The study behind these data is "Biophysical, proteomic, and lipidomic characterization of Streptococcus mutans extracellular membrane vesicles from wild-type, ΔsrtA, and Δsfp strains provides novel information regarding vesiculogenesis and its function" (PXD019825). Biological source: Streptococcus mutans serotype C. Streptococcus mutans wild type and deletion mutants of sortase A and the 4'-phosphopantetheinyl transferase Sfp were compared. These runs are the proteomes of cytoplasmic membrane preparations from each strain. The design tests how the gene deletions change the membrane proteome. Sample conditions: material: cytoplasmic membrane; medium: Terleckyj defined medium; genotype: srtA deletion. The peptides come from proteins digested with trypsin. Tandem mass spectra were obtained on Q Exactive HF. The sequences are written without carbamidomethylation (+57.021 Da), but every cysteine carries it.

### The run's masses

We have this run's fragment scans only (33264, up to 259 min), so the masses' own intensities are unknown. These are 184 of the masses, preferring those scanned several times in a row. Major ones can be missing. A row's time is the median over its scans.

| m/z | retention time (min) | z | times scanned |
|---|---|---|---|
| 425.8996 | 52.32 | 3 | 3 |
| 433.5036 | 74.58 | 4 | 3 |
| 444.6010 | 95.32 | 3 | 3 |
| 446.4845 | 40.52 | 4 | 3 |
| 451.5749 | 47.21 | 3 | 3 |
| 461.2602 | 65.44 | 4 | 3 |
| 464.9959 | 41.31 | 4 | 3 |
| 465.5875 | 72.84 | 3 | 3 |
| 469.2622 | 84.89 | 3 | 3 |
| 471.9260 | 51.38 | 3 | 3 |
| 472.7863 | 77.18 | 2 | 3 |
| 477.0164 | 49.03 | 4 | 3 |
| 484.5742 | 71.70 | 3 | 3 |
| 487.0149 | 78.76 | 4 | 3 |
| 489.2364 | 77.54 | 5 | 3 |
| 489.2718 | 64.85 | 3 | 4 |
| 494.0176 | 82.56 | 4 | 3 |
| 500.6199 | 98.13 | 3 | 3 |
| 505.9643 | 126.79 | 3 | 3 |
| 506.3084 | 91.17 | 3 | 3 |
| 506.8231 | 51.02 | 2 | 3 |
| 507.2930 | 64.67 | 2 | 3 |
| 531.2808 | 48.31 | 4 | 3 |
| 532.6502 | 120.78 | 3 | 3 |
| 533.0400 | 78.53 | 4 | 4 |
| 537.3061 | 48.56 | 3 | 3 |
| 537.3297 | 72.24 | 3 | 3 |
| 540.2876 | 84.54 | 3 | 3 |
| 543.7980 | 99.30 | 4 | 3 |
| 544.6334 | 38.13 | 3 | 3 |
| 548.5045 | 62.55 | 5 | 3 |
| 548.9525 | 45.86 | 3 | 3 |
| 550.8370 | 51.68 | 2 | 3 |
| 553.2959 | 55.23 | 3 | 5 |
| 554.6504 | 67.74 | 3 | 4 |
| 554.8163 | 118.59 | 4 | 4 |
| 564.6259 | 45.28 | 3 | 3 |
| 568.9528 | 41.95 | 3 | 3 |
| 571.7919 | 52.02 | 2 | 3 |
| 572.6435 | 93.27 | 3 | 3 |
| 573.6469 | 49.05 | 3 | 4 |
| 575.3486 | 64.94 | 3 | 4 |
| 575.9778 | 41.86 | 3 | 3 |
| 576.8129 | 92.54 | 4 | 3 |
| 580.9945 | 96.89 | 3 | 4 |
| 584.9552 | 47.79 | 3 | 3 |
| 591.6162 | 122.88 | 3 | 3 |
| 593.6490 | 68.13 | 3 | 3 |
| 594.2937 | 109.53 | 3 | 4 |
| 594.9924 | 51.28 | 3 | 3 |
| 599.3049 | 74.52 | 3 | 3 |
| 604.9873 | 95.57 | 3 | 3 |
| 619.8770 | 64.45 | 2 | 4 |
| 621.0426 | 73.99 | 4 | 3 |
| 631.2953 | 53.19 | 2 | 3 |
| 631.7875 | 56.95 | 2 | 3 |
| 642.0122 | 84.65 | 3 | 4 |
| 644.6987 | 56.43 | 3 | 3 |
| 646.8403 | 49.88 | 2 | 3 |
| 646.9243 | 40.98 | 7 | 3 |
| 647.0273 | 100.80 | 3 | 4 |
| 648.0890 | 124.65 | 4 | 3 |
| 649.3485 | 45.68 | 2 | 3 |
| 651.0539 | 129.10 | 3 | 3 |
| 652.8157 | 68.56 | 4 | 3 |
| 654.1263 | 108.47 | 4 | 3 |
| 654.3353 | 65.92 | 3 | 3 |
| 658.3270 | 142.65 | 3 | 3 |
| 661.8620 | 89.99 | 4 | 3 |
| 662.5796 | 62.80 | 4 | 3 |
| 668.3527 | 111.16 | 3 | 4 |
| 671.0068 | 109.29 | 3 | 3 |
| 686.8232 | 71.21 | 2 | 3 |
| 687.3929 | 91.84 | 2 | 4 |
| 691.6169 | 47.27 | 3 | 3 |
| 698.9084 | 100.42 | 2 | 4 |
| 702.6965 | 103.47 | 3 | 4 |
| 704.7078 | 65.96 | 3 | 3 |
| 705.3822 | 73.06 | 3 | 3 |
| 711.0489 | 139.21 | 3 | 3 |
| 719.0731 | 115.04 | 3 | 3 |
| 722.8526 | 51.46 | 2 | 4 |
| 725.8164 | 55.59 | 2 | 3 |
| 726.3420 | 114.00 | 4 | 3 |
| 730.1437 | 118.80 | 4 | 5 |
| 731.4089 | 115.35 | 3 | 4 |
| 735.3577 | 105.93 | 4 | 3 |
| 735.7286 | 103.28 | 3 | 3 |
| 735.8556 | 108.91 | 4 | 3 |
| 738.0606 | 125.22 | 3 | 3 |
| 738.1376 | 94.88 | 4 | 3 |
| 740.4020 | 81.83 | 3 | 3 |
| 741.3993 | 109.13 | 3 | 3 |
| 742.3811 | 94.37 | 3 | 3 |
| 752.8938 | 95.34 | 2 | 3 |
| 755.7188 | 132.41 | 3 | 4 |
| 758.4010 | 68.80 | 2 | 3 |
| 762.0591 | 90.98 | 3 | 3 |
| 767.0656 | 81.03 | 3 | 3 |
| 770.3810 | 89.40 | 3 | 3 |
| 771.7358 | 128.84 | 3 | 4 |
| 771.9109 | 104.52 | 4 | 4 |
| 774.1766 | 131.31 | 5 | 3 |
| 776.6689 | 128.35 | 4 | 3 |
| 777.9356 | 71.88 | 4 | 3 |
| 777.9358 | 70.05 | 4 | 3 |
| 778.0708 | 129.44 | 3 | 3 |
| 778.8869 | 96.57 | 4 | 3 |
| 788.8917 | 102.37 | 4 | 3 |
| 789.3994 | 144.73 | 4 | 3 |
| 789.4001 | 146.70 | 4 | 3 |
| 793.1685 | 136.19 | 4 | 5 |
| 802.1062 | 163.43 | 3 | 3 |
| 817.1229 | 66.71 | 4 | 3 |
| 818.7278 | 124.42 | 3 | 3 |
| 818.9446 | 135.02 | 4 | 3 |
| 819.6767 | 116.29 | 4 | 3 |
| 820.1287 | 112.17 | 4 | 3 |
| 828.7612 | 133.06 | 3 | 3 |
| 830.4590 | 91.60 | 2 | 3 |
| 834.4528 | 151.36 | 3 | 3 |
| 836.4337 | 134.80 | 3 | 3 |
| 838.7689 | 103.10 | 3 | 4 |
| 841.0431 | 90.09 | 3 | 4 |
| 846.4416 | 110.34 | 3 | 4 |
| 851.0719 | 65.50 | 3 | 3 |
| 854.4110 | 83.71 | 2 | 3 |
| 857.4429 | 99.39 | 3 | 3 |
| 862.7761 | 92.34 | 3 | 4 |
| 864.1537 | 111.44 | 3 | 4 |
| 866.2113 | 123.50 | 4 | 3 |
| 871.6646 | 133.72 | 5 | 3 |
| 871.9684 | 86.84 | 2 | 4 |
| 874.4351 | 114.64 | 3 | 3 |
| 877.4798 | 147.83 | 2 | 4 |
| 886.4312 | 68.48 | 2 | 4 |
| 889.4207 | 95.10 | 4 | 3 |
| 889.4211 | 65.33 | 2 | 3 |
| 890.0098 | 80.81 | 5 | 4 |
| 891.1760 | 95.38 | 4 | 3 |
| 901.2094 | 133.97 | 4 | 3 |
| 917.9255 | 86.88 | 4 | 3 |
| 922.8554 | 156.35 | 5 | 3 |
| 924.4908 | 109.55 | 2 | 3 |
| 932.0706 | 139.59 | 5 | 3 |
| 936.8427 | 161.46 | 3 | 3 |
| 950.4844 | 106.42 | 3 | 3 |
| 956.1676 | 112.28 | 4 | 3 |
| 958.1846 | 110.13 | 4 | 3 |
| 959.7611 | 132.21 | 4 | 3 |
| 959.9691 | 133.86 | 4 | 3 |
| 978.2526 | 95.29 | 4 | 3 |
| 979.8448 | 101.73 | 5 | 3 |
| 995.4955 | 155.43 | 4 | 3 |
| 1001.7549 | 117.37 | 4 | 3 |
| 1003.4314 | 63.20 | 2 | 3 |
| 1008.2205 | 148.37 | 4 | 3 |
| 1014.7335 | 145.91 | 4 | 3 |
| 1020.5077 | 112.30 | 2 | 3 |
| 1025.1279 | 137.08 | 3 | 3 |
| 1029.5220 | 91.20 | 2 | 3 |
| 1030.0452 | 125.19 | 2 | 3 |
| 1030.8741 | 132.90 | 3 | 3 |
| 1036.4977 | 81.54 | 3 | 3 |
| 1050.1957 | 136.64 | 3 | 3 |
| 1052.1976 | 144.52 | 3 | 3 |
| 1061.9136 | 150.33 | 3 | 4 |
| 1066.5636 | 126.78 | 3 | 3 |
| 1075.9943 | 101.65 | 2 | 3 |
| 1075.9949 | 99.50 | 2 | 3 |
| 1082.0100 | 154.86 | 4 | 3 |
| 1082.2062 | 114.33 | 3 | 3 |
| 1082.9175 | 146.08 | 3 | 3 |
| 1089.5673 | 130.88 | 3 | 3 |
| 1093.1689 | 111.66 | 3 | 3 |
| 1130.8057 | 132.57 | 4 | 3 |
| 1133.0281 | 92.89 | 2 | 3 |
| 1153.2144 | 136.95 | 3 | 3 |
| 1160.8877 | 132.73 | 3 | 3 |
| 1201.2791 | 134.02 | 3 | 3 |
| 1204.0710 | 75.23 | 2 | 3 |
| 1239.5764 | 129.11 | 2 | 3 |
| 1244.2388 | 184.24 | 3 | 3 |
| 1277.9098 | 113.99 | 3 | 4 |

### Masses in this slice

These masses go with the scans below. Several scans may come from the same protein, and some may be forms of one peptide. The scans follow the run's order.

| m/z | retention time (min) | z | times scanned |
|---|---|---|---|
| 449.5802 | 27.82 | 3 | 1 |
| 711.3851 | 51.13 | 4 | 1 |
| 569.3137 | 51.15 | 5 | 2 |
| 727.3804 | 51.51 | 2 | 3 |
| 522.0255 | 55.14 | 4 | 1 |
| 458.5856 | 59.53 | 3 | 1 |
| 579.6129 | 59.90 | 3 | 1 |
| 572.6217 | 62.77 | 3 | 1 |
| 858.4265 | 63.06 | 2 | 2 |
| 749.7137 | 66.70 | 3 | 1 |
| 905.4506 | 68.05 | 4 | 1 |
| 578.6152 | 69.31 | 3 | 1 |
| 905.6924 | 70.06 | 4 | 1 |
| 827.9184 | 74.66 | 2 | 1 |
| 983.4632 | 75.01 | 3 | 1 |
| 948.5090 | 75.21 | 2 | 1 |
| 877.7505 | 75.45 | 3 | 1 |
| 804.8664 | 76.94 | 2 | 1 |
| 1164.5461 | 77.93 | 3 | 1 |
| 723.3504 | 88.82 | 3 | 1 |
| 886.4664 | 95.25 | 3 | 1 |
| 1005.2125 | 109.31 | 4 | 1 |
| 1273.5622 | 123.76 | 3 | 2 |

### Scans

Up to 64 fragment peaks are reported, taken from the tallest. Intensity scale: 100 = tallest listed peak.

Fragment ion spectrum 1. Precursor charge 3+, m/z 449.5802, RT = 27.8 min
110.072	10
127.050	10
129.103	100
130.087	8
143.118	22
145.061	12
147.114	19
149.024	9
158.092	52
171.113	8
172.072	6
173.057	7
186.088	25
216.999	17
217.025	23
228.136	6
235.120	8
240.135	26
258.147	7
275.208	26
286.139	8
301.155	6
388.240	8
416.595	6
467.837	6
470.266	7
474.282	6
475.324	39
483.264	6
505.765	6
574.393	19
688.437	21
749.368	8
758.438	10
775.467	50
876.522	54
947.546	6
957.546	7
Interpreted peaks:
147.114 → y1 +K
275.208 → y2 +K
475.324 → y4 +SI
574.393 → y5 +V
688.437 → y6 +N
775.467 → y7 +S
388.240 → y7++
876.522 → y8 +T
947.546 → y9 +A
474.282 → y9++
173.057 → b2 +DG
286.139 → b3 +I
129.103 → y1-H2O
130.087 → y1-NH3
758.438 → y7-NH3
145.061 → a2
258.147 → a3
143.118 → GI-CO internal
158.092 → NA-CO internal
171.113 → GI internal
186.088 → NA internal
228.136 → IN internal
Suggested sequence: DGINATSNVSIKK (prob. 99%)

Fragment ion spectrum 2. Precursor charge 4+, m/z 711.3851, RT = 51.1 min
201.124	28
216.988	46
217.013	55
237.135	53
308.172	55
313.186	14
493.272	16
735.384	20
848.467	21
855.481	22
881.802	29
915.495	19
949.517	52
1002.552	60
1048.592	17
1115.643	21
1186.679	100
Interpreted peaks:
735.384 → y7
848.467 → y8 +L
949.517 → y9 +T
1048.592 → y10 +V
201.124 → b2 +VT
Suggested sequence: VTSTAGHAIKANSLEADKVTLELSSTAK (prob. 60%)
Looks chimeric with: VHALFSVASPAPVK [z=2] - b2 237.135, b3 308.172, y10 1002.552, y11 1115.643, y12 1186.679

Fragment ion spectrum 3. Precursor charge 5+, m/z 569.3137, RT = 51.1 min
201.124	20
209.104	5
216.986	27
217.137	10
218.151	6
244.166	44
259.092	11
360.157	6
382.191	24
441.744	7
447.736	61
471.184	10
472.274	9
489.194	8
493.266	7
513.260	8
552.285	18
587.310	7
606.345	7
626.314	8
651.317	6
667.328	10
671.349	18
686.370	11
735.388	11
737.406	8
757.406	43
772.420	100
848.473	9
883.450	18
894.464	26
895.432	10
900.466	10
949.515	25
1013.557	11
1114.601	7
Interpreted peaks:
218.151 → y2 +AK
493.266 → y5 +SST
606.345 → y6 +L
735.388 → y7 +E
848.473 → y8 +L
949.515 → y9 +T
201.124 → b2 +VT
894.464 → y17-H2O++
Suggested sequence: VTSTAGHAIKANSLEADKVTLELSSTAK (prob. 90%)

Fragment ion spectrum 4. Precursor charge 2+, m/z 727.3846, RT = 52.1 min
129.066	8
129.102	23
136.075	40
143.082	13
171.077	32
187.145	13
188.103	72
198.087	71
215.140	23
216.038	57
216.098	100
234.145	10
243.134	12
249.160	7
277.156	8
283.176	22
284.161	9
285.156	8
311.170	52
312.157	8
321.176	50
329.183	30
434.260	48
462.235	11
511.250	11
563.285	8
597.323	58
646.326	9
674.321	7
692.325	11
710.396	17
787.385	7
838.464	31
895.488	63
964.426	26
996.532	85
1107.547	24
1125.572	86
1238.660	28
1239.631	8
Interpreted peaks:
234.145 → y2 +SK
321.176 → y3 +S
434.260 → y4 +I
597.323 → y5 +Y
838.464 → y8 +GAL
895.488 → y9 +G
996.532 → y10 +T
1125.572 → y11 +E
563.285 → y11++
1238.660 → y12 +I
216.098 → b2 +NT
329.183 → b3 +I
129.102 → y1-H2O
198.087 → b2-H2O
311.170 → b3-H2O
312.157 → b3-NH3
188.103 → a2
129.066 → GA internal
187.145 → TI-CO internal
215.140 → TI internal
243.134 → IE internal
249.160 → LY-CO internal
277.156 → LY internal
136.075 → imm. Y
Suggested sequence: NTIETGGALYISSK (prob. 90%)

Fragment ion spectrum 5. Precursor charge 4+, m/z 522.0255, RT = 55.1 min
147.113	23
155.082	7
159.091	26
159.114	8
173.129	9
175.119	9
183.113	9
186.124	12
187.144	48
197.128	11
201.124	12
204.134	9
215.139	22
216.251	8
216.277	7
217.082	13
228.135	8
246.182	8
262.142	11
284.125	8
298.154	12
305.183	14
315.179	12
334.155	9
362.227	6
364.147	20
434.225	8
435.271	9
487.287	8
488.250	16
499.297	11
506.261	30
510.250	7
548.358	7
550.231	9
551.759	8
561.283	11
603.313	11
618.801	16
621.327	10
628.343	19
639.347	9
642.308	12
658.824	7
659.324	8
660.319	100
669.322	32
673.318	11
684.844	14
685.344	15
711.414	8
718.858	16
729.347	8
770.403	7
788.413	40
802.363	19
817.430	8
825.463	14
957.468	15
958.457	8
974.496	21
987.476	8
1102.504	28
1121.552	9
Interpreted peaks:
147.113 → y1 +K
262.142 → y2 +D
510.250 → y4 +TF
673.318 → y5 +Y
802.363 → y6 +E
987.476 → y8 +GK
1102.504 → y9 +D
551.759 → y9++
658.824 → y11++ +TI
788.413 → b14++
639.347 → b6-NH3
659.324 → y11++ isotope
Suggested sequence: QIKGQTITIDGKEYTFDK (prob. 90%)

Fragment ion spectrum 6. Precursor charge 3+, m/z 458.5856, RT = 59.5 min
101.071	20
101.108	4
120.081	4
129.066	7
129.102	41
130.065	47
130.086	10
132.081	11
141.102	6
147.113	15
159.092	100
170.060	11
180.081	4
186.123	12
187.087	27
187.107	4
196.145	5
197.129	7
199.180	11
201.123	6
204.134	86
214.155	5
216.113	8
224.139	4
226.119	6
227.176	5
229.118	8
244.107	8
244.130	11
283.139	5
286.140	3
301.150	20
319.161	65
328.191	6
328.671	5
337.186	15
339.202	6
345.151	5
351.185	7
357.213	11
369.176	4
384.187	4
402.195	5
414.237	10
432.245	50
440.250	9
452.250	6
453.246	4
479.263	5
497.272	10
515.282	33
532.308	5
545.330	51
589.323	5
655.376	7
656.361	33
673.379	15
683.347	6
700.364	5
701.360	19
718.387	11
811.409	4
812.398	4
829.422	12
Interpreted peaks:
147.113 → y1 +K
204.134 → y2 +G
319.161 → y3 +D
432.245 → y4 +I
545.330 → y5 +I
244.130 → b2 +KD
357.213 → b3 +L
515.282 → b5 +TG
701.360 → b6 +W
351.185 → b6++
829.422 → b7 +Q
129.102 → y1-H2O
130.086 → y1-NH3
186.123 → y2-H2O
187.107 → y2-NH3
301.150 → y3-H2O
414.237 → y4-H2O
655.376 → y6-H2O
656.361 → y6-NH3
328.191 → y6-H2O++
226.119 → b2-H2O
339.202 → b3-H2O
440.250 → b4-H2O
497.272 → b5-H2O
683.347 → b6-H2O
811.409 → b7-H2O
812.398 → b7-NH3
101.108 → a1
199.180 → II-CO internal
201.123 → DL-CO internal
216.113 → GW-CO internal
227.176 → II internal
229.118 → DL internal
244.107 → GW internal
286.140 → IDG internal
101.071 → imm. Q
159.092 → imm. W
Suggested sequence: KDLTGWQIIDGK (prob. 99%)

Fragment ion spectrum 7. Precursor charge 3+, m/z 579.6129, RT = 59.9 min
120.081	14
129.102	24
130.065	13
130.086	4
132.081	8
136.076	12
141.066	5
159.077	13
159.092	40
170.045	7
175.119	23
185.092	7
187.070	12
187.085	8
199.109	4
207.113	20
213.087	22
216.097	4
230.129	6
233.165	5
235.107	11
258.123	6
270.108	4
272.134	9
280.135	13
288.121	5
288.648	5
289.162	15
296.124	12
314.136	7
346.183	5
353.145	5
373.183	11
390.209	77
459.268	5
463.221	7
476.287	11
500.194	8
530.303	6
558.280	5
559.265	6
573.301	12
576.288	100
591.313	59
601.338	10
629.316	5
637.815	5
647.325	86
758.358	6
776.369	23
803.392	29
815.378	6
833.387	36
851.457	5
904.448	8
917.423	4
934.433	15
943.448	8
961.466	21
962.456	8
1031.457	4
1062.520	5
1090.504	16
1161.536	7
Interpreted peaks:
175.119 → y1 +R
289.162 → y2 +N
390.209 → y3 +T
576.288 → y4 +W
288.648 → y4++
647.325 → y5 +A
776.369 → y6 +E
833.387 → y7 +G
934.433 → y8 +T
476.287 → b4
591.313 → b5 +D
803.392 → b7 +PD
904.448 → b8 +T
961.466 → b9 +G
1090.504 → b10 +E
1161.536 → b11 +A
272.134 → y2-NH3
373.183 → y3-NH3
558.280 → y4-H2O
559.265 → y4-NH3
280.135 → y4-NH3++
629.316 → y5-H2O
758.358 → y6-H2O
815.378 → y7-H2O
1031.457 → y9-H2O
199.109 → b2-NH3
573.301 → b5-H2O
943.448 → b9-H2O
141.066 → TG-H2O internal
159.077 → TG internal
185.092 → DP-CO internal
187.070 → GE internal
207.113 → SF-CO internal
213.087 → DP internal
216.097 → TN internal
230.129 → AW-CO internal
235.107 → SF internal
258.123 → AW internal
270.108 → TGE-H2O internal
288.121 → TGE internal
296.124 → PDT-H2O internal
314.136 → PDT internal
463.221 → SFLD internal
120.081 → imm. F
159.092 → imm. W
Suggested sequence: KSFLDPDTGEAWTNR (prob. 99%)

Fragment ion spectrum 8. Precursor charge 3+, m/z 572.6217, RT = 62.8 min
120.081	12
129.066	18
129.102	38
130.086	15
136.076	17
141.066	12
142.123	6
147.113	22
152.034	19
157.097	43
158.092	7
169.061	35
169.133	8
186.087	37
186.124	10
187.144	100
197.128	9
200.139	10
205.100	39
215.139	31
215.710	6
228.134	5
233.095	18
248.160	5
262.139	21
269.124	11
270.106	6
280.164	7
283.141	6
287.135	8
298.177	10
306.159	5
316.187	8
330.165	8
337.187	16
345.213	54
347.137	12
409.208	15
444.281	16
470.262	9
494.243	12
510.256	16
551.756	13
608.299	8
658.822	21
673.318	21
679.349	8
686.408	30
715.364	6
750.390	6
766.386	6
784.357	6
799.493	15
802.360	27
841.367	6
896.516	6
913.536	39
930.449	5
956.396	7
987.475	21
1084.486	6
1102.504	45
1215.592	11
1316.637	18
Against scan 5, this peptide measures about 369.23 Da lighter. Recurring here: scan 5's y2, y4, y5, y6, y8, y9, y9++ and y11++.
Interpreted peaks:
147.113 → y1 +K
262.139 → y2 +D
409.208 → y3 +F
510.256 → y4 +T
673.318 → y5 +Y
802.360 → y6 +E
930.449 → y7 +K
987.475 → y8 +G
494.243 → y8++
1102.504 → y9 +D
551.756 → y9++
1215.592 → y10 +I
608.299 → y10++
1316.637 → y11 +T
658.822 → y11++
715.364 → y12++ +I
186.087 → b2 +GQ
287.135 → b3 +T
129.102 → y1-H2O
130.086 → y1-NH3
784.357 → y6-H2O
1084.486 → y9-H2O
169.061 → b2-NH3
269.124 → b3-H2O
270.106 → b3-NH3
158.092 → a2
186.124 → GK internal
187.144 → TI-CO internal
197.128 → TI-H2O internal
215.139 → TI internal
298.177 → TIT-H2O internal
316.187 → TIT internal
330.165 → TID internal
120.081 → imm. F
136.076 → imm. Y
Suggested sequence: GQTITIDGKEYTFDK (prob. 99%)

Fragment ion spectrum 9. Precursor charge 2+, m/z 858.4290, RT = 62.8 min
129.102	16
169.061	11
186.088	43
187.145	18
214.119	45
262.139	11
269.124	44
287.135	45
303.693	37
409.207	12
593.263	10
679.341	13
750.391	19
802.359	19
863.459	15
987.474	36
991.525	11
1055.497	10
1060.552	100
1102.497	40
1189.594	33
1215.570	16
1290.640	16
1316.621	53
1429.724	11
The same neutral mass as scan 8, in a different charge state and at about the same time. Recurring here: scan 8's b3, y2, y3, y6, y8, y9, y10 and y11.
Interpreted peaks:
262.139 → y2 +DK
409.207 → y3 +F
802.359 → y6 +EYT
987.474 → y8 +GK
1102.497 → y9 +D
1215.570 → y10 +I
1316.621 → y11 +T
1429.724 → y12 +I
186.088 → b2 +GQ
287.135 → b3 +T
129.102 → y1-H2O
169.061 → b2-NH3
269.124 → b3-H2O
1189.594 → b11-NH3
1290.640 → b12-NH3
Suggested sequence: GQTITIDGKEYTFDK (prob. 99%)

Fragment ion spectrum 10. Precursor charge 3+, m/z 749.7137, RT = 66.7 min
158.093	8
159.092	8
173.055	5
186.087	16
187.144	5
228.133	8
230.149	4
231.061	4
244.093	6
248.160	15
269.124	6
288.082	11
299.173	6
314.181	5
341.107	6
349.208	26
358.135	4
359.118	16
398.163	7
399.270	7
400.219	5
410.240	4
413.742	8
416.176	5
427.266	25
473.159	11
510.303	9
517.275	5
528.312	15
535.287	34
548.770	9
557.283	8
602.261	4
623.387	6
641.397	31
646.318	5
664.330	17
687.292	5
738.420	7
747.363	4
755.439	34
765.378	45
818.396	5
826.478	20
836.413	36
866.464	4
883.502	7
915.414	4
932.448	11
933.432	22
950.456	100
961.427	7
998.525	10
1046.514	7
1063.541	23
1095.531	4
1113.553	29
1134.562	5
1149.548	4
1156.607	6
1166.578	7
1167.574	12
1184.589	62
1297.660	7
Interpreted peaks:
248.160 → y2 +TK
349.208 → y3 +T
535.287 → y4 +W
664.330 → y5 +E
765.378 → y6 +T
836.413 → y7 +A
950.456 → y8 +N
1063.541 → y9 +I
314.181 → b3 +KGQ
427.266 → b4 +I
528.312 → b5 +T
641.397 → b6 +I
755.439 → b7 +N
826.478 → b8 +A
413.742 → b8++
883.502 → b9 +G
998.525 → b10 +D
1113.553 → b11 +D
557.283 → b11++
1184.589 → b12 +A
230.149 → y2-H2O
517.275 → y4-H2O
646.318 → y5-H2O
747.363 → y6-H2O
818.396 → y7-H2O
932.448 → y8-H2O
933.432 → y8-NH3
1046.514 → y9-NH3
410.240 → b4-NH3
510.303 → b5-H2O
623.387 → b6-H2O
738.420 → b7-NH3
866.464 → b9-NH3
1095.531 → b11-H2O
548.770 → b11-NH3++
1166.578 → b12-H2O
399.270 → a4
158.093 → GQ-CO internal
173.055 → GD internal
186.087 → GQ internal
228.133 → IN internal
231.061 → DD internal
244.093 → AGD internal
288.082 → GDD internal
299.173 → GQI internal
358.135 → NAGD internal
359.118 → AGDD internal
400.219 → GQIT internal
416.176 → NATE internal
159.092 → imm. W
Suggested sequence: KGQITINAGDDAINATEWTTK (prob. 99%)

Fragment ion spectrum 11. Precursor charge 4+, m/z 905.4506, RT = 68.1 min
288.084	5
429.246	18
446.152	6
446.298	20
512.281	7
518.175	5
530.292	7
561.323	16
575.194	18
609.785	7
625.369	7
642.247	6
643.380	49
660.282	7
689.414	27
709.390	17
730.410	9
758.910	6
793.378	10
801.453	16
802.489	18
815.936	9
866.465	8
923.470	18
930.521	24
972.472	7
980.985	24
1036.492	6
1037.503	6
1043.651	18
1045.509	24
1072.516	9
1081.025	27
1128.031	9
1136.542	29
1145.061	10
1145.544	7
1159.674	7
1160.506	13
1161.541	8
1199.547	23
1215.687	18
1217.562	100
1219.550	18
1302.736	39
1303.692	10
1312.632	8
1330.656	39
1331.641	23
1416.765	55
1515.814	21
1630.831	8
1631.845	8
Interpreted peaks:
446.298 → y4
561.323 → y5 +D
689.414 → y6 +K
802.489 → y7 +I
1043.651 → y9 +IQ
1215.687 → y11 +GD
1302.736 → y12 +S
1416.765 → y13 +N
1515.814 → y14 +V
815.936 → y15++ +D
866.465 → y16++ +T
923.470 → y17++ +N
980.985 → y18++ +D
1081.025 → y20++ +AE
1145.061 → y21++ +Q
429.246 → b4
530.292 → b5 +T
643.380 → b6 +I
730.410 → b7 +S
801.453 → b8 +A
1045.509 → b10 +ED
1217.562 → b12 +DG
1330.656 → b13 +I
972.472 → y18-NH3++
1036.492 → y19-H2O++
1072.516 → y20-NH3++
1136.542 → y21-NH3++
512.281 → b5-H2O
625.369 → b6-H2O
1199.547 → b12-H2O
1312.632 → b13-H2O
288.084 → DDG internal
446.152 → DNTD internal
Suggested sequence: KSNVTISAEDDGIQAEDNTDVNSGDIQIKDSIVK (prob. 90%)

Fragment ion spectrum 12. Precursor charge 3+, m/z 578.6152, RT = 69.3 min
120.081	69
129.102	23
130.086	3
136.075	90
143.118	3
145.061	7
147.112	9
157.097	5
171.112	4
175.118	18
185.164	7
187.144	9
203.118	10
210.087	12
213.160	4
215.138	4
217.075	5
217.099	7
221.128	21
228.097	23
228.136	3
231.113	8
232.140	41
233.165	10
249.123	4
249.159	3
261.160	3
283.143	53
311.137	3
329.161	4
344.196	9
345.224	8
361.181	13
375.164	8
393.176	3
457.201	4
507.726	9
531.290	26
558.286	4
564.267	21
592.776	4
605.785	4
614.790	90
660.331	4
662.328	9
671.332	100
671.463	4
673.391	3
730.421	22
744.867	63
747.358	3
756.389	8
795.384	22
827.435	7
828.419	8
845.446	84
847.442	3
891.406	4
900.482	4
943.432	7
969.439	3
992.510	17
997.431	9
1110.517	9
Interpreted peaks: no ion series assigned
Suggested sequence: no peptide assigned

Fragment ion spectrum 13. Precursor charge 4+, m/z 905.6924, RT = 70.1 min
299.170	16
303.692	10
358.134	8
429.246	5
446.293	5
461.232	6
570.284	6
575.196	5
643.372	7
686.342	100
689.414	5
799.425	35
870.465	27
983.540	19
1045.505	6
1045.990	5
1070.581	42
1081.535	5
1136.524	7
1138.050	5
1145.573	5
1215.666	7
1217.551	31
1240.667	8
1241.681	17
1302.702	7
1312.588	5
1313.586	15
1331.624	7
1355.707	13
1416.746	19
Interpreted peaks:
446.293 → y4
689.414 → y6 +KD
1215.666 → y11
1302.702 → y12 +S
1416.746 → y13 +N
1045.990 → y19++
1081.535 → y20++ +A
1145.573 → y21++ +Q
429.246 → b4
643.372 → b6 +TI
1045.505 → b10
1217.551 → b12 +DG
1136.524 → y21-H2O++
1313.586 → b13-NH3
299.170 → GIQ internal
Suggested sequence: KSNVTISAEDDGIQAEDN[Deamidated]TDVNSGDIQIKDSIVK (prob. 40%); alternatively KSNVTISAEDDGIQAEDNTDVNSGDIQIKDSIVK picked at isotope +1 (prob. 15%); alternatively KSNVTISAEDDGIQ[Deamidated]AEDNTDVNSGDIQIKDSIVK (prob. 10%); alternatively KSNVTISAEDDGIQAEDNTDVN[Deamidated]SGDIQIKDSIVK (prob. 10%)

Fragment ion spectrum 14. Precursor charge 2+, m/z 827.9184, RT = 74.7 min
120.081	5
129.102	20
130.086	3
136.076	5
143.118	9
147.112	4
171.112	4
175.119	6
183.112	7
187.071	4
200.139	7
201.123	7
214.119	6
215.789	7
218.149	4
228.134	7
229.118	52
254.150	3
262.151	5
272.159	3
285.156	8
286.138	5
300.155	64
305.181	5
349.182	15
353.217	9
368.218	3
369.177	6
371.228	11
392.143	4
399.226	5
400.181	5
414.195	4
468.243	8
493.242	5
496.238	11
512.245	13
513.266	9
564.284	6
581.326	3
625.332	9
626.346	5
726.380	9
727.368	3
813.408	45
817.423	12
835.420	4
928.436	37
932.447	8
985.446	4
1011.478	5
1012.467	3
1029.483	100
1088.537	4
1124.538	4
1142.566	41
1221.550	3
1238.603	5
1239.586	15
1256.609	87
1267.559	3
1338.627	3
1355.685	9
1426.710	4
Interpreted peaks:
175.119 → y1 +R
262.151 → y2 +S
349.182 → y3 +S
512.245 → y4 +Y
625.332 → y5 +L
726.380 → y6 +T
813.408 → y7 +S
928.436 → y8 +D
1029.483 → y9 +T
1142.566 → y10 +L
1256.609 → y11 +N
1355.685 → y12 +V
1426.710 → y13 +A
229.118 → b2 +LD
300.155 → b3 +A
399.226 → b4 +V
513.266 → b5 +N
626.346 → b6 +L
1011.478 → y9-H2O
1238.603 → y11-H2O
1239.586 → y11-NH3
496.238 → b5-NH3
201.123 → a2
272.159 → a3
371.228 → a4
143.118 → AV-CO internal
171.112 → AV internal
187.071 → DA internal
200.139 → NL-CO internal
214.119 → VN internal
228.134 → NL internal
285.156 → AVN internal
286.138 → DAV internal
400.181 → DAVN internal
136.076 → imm. Y
Suggested sequence: LDAVNLTDSTLYSSR (prob. 99%)

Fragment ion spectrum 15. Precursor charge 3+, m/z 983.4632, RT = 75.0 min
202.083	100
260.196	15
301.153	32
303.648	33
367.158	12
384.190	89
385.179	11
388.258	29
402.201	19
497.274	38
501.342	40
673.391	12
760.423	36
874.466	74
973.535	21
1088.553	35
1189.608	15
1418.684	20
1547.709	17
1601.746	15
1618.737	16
Interpreted peaks:
260.196 → y2 +IK
388.258 → y3 +Q
501.342 → y4 +I
673.391 → y6 +GD
760.423 → y7 +S
874.466 → y8 +N
973.535 → y9 +V
1088.553 → y10 +D
1189.608 → y11 +T
1418.684 → y13 +DN
1547.709 → y14 +E
202.083 → b2 +SN
301.153 → b3 +V
402.201 → b4 +T
1601.746 → y15-NH3
384.190 → b4-H2O
385.179 → b4-NH3
497.274 → b5-H2O
Suggested sequence: SNVTISAEDDGIQAEDNTDVNSGDIQIK (prob. 99%)

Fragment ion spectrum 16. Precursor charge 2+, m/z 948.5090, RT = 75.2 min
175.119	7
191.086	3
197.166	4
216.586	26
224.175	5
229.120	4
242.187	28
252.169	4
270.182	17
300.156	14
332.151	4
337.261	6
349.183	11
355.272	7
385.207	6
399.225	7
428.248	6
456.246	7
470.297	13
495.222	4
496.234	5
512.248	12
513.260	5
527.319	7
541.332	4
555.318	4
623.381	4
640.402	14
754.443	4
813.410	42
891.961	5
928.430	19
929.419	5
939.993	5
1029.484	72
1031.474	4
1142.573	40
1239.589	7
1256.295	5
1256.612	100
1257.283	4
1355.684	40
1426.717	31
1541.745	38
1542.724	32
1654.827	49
Against scan 14, this peptide measures about 241.18 Da heavier. Recurring here: that scan's y4, y7, y8, y9, y10, y11, y12 and y13. Moved by the same mass: that scan's b2 to 470.297 (b4 here), b3 to 541.332 (b5 here), b4 to 640.402 (b6 here), b5 to 754.443 (b7 here).
Interpreted peaks:
175.119 → y1 +R
349.183 → y3 +SS
512.248 → y4 +Y
813.410 → y7 +STL
928.430 → y8 +D
1029.484 → y9 +T
1142.573 → y10 +L
1256.612 → y11 +N
1355.684 → y12 +V
1426.717 → y13 +A
1541.745 → y14 +D
1654.827 → y15 +L
891.961 → y16++ +K
242.187 → b2 +LK
355.272 → b3 +L
470.297 → b4 +D
541.332 → b5 +A
640.402 → b6 +V
754.443 → b7 +N
495.222 → y4-NH3
1239.589 → y11-NH3
224.175 → b2-H2O
337.261 → b3-H2O
623.381 → b6-NH3
939.993 → prec-NH3++
229.120 → LD internal
300.156 → LDA internal
399.225 → LDAV internal
428.248 → KLDA internal
Suggested sequence: LKLDAVNLTDSTLYSSR (prob. 99%)

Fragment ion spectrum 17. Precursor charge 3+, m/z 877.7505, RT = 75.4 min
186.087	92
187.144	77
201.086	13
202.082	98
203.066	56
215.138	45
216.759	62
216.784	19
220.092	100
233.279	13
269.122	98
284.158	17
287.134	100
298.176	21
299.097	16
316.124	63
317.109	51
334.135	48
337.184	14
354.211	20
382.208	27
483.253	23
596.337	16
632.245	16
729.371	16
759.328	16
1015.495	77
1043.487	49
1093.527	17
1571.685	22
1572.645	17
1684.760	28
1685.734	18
Interpreted peaks:
220.092 → y2 +SN
334.135 → y3 +N
186.087 → b2 +GQ
287.134 → b3 +T
729.371 → b7
1043.487 → b19++
202.082 → y2-H2O
203.066 → y2-NH3
316.124 → y3-H2O
317.109 → y3-NH3
1571.685 → y14-NH3
269.122 → b3-H2O
382.208 → b4-H2O
483.253 → b5-H2O
596.337 → b6-H2O
187.144 → TI-CO internal
215.138 → TI internal
Suggested sequence: GQTITIDGKEYTFDKDSGEVINSN (prob. 90%)

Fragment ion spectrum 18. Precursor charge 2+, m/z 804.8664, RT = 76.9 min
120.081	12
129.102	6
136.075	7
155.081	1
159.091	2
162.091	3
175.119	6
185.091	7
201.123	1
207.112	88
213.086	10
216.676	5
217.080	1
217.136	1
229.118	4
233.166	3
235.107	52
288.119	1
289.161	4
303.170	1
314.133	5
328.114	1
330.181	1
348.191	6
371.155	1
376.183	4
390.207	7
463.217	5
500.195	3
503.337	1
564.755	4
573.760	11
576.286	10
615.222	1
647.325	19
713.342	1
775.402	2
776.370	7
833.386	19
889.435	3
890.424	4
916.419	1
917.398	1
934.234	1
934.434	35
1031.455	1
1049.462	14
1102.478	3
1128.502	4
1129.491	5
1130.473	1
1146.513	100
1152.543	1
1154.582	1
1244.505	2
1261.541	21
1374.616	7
Relative to scan 7, this peptide measures about 128.10 Da lighter. The peaks in common include scan 7's y1, y2, y3, y4, y5, y6, y7 and y8. Moved by the same mass: that scan's b4 to 348.191 (b3 here), b5 to 463.217 (b4 here).
Interpreted peaks:
175.119 → y1 +R
289.161 → y2 +N
390.207 → y3 +T
576.286 → y4 +W
647.325 → y5 +A
776.370 → y6 +E
833.386 → y7 +G
934.434 → y8 +T
1049.462 → y9 +D
1146.513 → y10 +P
573.760 → y10++
1261.541 → y11 +D
1374.616 → y12 +L
235.107 → b2 +SF
348.191 → b3 +L
463.217 → b4 +D
916.419 → y8-H2O
1031.455 → y9-H2O
1128.502 → y10-H2O
1129.491 → y10-NH3
564.755 → y10-H2O++
1244.505 → y11-NH3
330.181 → b3-H2O
207.112 → a2
185.091 → DP-CO internal
201.123 → LD-CO internal
213.086 → DP internal
217.080 → DT internal
229.118 → LD internal
288.119 → TGE internal
314.133 → PDT internal
328.114 → DPD internal
371.155 → PDTG internal
376.183 → FLD internal
500.195 → PDTGE internal
120.081 → imm. F
159.091 → imm. W
Suggested sequence: SFLDPDTGEAWTNR (prob. 99%)

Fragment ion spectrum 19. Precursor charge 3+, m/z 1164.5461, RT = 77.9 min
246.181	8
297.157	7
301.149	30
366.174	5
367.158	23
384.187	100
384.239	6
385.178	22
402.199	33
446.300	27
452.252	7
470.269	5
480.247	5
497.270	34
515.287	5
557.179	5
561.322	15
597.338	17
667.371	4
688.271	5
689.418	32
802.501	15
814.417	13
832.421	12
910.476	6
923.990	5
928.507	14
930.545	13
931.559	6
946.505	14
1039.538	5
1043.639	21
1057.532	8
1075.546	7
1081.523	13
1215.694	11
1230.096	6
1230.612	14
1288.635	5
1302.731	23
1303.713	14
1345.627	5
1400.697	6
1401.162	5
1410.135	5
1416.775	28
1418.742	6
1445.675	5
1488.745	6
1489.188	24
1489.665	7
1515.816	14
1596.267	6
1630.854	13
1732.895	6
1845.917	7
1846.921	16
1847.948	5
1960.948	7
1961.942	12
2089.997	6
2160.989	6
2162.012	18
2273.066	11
Relative to scan 11, this peptide measures about 127.16 Da lighter. The peaks in common include scan 11's y5, y6, y7, y9, y11, y12, y13 and y14.
Interpreted peaks:
246.181 → y2 +VK
446.300 → y4 +SI
561.322 → y5 +D
689.418 → y6 +K
802.501 → y7 +I
930.545 → y8 +Q
1043.639 → y9 +I
1215.694 → y11 +GD
1302.731 → y12 +S
1416.775 → y13 +N
1515.816 → y14 +V
1630.854 → y15 +D
1846.921 → y17 +N[Deamidated]T
923.990 → y17++
1961.942 → y18 +D
2162.012 → y20 +AE
1081.523 → y20++
1230.612 → y23++ +GIQ
1345.627 → y25++ +DD
1410.135 → y26++ +E
1445.675 → y27++ +A
1489.188 → y28++ +S
1596.267 → y30++ +TI
301.149 → b3 +SNV
402.199 → b4 +T
515.287 → b5 +I
2273.066 → y21-NH3
1401.162 → y26-H2O++
384.187 → b4-H2O
385.178 → b4-NH3
497.270 → b5-H2O
Suggested sequence: SNVTISAEDDGIQAEDN[Deamidated]TDVNSGDIQIKDSIVK (prob. 75%)

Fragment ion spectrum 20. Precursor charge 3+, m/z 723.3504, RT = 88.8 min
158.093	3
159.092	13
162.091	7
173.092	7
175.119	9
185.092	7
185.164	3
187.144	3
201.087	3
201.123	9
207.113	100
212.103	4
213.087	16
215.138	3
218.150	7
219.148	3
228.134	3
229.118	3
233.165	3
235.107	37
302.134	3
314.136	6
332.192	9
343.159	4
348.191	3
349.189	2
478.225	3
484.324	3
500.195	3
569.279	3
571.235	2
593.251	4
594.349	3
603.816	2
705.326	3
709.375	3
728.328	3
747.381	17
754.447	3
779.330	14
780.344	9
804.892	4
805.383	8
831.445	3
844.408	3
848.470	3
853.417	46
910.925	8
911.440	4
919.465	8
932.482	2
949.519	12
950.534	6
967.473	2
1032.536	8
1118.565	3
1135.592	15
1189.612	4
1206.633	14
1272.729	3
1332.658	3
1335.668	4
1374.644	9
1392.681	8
Against scan 18, the neutral mass is about 559.31 Da heavier. The peaks in common include scan 18's b2 and b3. Shifted by that mass: scan 18's y2 to 848.470 (y7 here), y3 to 949.519 (y8 here), y4 to 1135.592 (y9 here), y5 to 1206.633 (y10 here), y6 to 1335.668 (y11 here).
Interpreted peaks:
218.150 → y2 +AK
332.192 → y3 +N
848.470 → y7
949.519 → y8 +T
1135.592 → y9 +W
1206.633 → y10 +A
603.816 → y10++
1335.668 → y11 +E
1392.681 → y12 +G
747.381 → y13++ +T
804.892 → y14++ +D
853.417 → y15++ +P
910.925 → y16++ +D
967.473 → y17++ +L
235.107 → b2 +SF
348.191 → b3 +L
201.123 → y2-NH3
831.445 → y7-NH3
932.482 → y8-NH3
1118.565 → y9-NH3
1189.612 → y10-NH3
844.408 → y15-H2O++
207.113 → a2
173.092 → EA-CO internal
185.092 → DP-CO internal
201.087 → EA internal
213.087 → DP internal
229.118 → LD internal
314.136 → PDT internal
500.195 → PDTGE internal
571.235 → PDTGEA internal
159.092 → imm. W
Suggested sequence: SFLDPDTGEAWTNRFVNAK (prob. 99%)

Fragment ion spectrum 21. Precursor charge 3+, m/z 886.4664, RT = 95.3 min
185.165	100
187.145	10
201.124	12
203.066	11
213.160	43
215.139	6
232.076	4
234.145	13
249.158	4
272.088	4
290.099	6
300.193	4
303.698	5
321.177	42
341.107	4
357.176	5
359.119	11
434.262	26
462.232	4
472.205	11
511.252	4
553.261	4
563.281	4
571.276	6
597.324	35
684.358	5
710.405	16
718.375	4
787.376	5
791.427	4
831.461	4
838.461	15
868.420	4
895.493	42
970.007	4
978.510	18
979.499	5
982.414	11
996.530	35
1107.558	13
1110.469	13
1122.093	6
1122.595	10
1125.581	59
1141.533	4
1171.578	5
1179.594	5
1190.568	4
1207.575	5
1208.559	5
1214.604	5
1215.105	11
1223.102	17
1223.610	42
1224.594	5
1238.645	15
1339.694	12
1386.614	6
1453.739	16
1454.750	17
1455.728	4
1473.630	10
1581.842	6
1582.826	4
Against scan 4, this peptide measures about 1203.62 Da heavier. Recurring here: scan 4's y3, y4, y5, y8, y9, y10, y11 and y12.
Interpreted peaks:
234.145 → y2 +SK
321.177 → y3 +S
434.262 → y4 +I
597.324 → y5 +Y
710.405 → y6 +L
838.461 → y8 +GA
895.493 → y9 +G
996.530 → y10 +T
1125.581 → y11 +E
1238.645 → y12 +I
1339.694 → y13 +T
1453.739 → y14 +N
1581.842 → y15 +K
791.427 → y15++
978.510 → y19++
1122.093 → y22++ +SSI
1179.594 → y23++ +D
1223.102 → y24++ +S
213.160 → b2 +VL
300.193 → b3 +S
979.499 → y10-NH3
1107.558 → y11-H2O
718.375 → y14-H2O++
970.007 → y19-NH3++
1214.604 → y24-NH3++
571.276 → b6-H2O
684.358 → b7-H2O
185.165 → a2
187.145 → TI-CO internal
201.124 → LS internal
203.066 → SD internal
215.139 → TI internal
272.088 → SDS-H2O internal
290.099 → SDS internal
1122.595 → y22++ isotope
1215.105 → y24-NH3++ isotope
1223.610 → y24++ isotope
1454.750 → y14 isotope
Suggested sequence: VLSDSSISSSLKNTIETGGALYISSK (prob. 99%)

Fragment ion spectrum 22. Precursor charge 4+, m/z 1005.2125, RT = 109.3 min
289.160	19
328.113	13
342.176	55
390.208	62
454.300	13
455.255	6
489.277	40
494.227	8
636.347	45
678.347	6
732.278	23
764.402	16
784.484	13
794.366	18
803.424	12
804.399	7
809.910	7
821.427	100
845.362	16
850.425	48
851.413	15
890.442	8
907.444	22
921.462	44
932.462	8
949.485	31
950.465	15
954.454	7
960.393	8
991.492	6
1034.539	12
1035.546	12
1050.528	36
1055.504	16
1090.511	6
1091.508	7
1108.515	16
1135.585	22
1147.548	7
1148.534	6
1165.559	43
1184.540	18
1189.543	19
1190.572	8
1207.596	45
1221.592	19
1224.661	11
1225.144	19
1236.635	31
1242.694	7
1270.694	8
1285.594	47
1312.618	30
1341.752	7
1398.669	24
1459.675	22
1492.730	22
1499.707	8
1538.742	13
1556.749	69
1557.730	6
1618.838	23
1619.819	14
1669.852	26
Interpreted peaks:
289.160 → y2 +NR
390.208 → y3 +T
489.277 → y4 +V
636.347 → y5 +F
764.402 → y6 +Q
821.427 → y7 +G
949.485 → y8 +Q
1050.528 → y9 +T
1165.559 → y10 +D
1312.618 → y11 +F
1459.675 → y12 +F
794.366 → b7
907.444 → b8 +I
1108.515 → b11 +GGS
1207.596 → b12 +V
803.424 → y7-H2O
804.399 → y7-NH3
932.462 → y8-NH3
1147.548 → y10-H2O
1148.534 → y10-NH3
890.442 → b8-NH3
1090.511 → b11-H2O
1091.508 → b11-NH3
1190.572 → b12-NH3
1189.543 → b24-H2O++
328.113 → PDD internal
Suggested sequence: AKSEYSQIGGSVPDDGFAEIDGDGYFFDTQGQFVTNR (prob. 90%)
Looks chimeric with: VNQIGTLTETFEAIEM[Oxidation]AK [z=2] - b3 342.176, y4 494.227, y6 678.347, y8 954.454, y9 1055.504, y10 1184.540, y11 1285.594, y12 1398.669, y14 1556.749

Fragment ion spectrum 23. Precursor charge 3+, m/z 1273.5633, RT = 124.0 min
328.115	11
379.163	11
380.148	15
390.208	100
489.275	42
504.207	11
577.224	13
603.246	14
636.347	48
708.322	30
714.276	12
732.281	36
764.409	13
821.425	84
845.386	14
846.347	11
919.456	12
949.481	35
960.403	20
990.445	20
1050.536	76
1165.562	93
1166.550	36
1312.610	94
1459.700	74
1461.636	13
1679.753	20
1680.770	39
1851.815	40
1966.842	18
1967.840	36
Compared with scan 22, this peptide measures about 199.15 Da lighter. Shared peaks include scan 22's y5, y6, y7, y8, y9, y10, y11 and y12.
Interpreted peaks:
390.208 → y3 +TNR
489.275 → y4 +V
636.347 → y5 +F
764.409 → y6 +Q
821.425 → y7 +G
949.481 → y8 +Q
1050.536 → y9 +T
1165.562 → y10 +D
1312.610 → y11 +F
1459.700 → y12 +F
1679.753 → y14 +GY
1851.815 → y16 +GD
1966.842 → y17 +D
380.148 → b3 +SEY
708.322 → b6 +SQI
1967.840 → b19
577.224 → b5-H2O
990.445 → b10-H2O
328.115 → PDD internal
379.163 → YSQ internal
1680.770 → y14 isotope
Suggested sequence: SEYSQIGGSVPDDGFAEIDGDGYFFDTQGQFVTNR (prob. 90%)

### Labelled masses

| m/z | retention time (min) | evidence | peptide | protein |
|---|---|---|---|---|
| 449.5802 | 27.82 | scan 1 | DGINATSNVSIKK | Carbohydrate-binding domain-containing protein (Q8DWI5) |
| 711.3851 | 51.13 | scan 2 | VTSTAGHAIKANSLEADKVTLELSSTAK (uncertain) | Carbohydrate-binding domain-containing protein (Q8DWI5), if the peptide is right |
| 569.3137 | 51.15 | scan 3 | VTSTAGHAIKANSLEADKVTLELSSTAK | Carbohydrate-binding domain-containing protein (Q8DWI5) |
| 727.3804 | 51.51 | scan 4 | NTIETGGALYISSK | Carbohydrate-binding domain-containing protein (Q8DWI5) |
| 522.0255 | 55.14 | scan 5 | QIKGQTITIDGKEYTFDK | gbpA |
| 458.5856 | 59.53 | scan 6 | KDLTGWQIIDGK | gbpA |
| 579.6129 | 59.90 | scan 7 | KSFLDPDTGEAWTNR | gbpA |
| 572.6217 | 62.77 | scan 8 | GQTITIDGKEYTFDK | gbpA |
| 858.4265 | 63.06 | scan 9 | GQTITIDGKEYTFDK | gbpA |
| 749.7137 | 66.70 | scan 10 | KGQITINAGDDAINATEWTTK | Carbohydrate-binding domain-containing protein (Q8DWI5) |
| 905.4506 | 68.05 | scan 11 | KSNVTISAEDDGIQAEDNTDVNSGDIQIKDSIVK | Carbohydrate-binding domain-containing protein (Q8DWI5) |
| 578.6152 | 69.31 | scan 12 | unassigned | - |
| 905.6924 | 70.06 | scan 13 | KSNVTISAEDDGIQAEDN[Deamidated]TDVNSGDIQIKDSIVK (only a guess) | Carbohydrate-binding domain-containing protein (Q8DWI5), if the peptide is right |
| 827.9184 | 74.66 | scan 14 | LDAVNLTDSTLYSSR | Carbohydrate-binding domain-containing protein (Q8DWI5) |
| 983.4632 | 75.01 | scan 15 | SNVTISAEDDGIQAEDNTDVNSGDIQIK | Carbohydrate-binding domain-containing protein (Q8DWI5) |
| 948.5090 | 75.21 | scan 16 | LKLDAVNLTDSTLYSSR | Carbohydrate-binding domain-containing protein (Q8DWI5) |
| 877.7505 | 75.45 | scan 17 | GQTITIDGKEYTFDKDSGEVINSN | gbpA |
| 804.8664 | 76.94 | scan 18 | SFLDPDTGEAWTNR | gbpA |
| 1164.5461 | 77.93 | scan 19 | SNVTISAEDDGIQAEDN[Deamidated]TDVNSGDIQIKDSIVK (uncertain) | Carbohydrate-binding domain-containing protein (Q8DWI5), if the peptide is right |
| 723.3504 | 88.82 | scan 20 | SFLDPDTGEAWTNRFVNAK | gbpA |
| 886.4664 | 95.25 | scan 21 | VLSDSSISSSLKNTIETGGALYISSK | Carbohydrate-binding domain-containing protein (Q8DWI5) |
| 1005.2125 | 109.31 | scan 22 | AKSEYSQIGGSVPDDGFAEIDGDGYFFDTQGQFVTNR | gbpA |
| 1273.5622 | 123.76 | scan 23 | SEYSQIGGSVPDDGFAEIDGDGYFFDTQGQFVTNR | gbpA |

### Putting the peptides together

- Scans 1, 3, 4, 10, 11, 14, 15, 16 and 21: 9 peptides of Carbohydrate-binding domain-containing protein (SMU_63c, Q8DWI5). These scans cover residues 229-245, 251-276, 283-356 and 396-416 of its 613 residues. Scans 2, 13 and 19 may belong here too.
- Scans 5, 6, 7, 8, 9, 17, 18, 20, 22 and 23: 9 peptides of Glucan-binding protein A (gbpA, A0A060N4E7). These scans cover residues 316-335, 435-446, 458-494 and 538-564 of its 564 residues.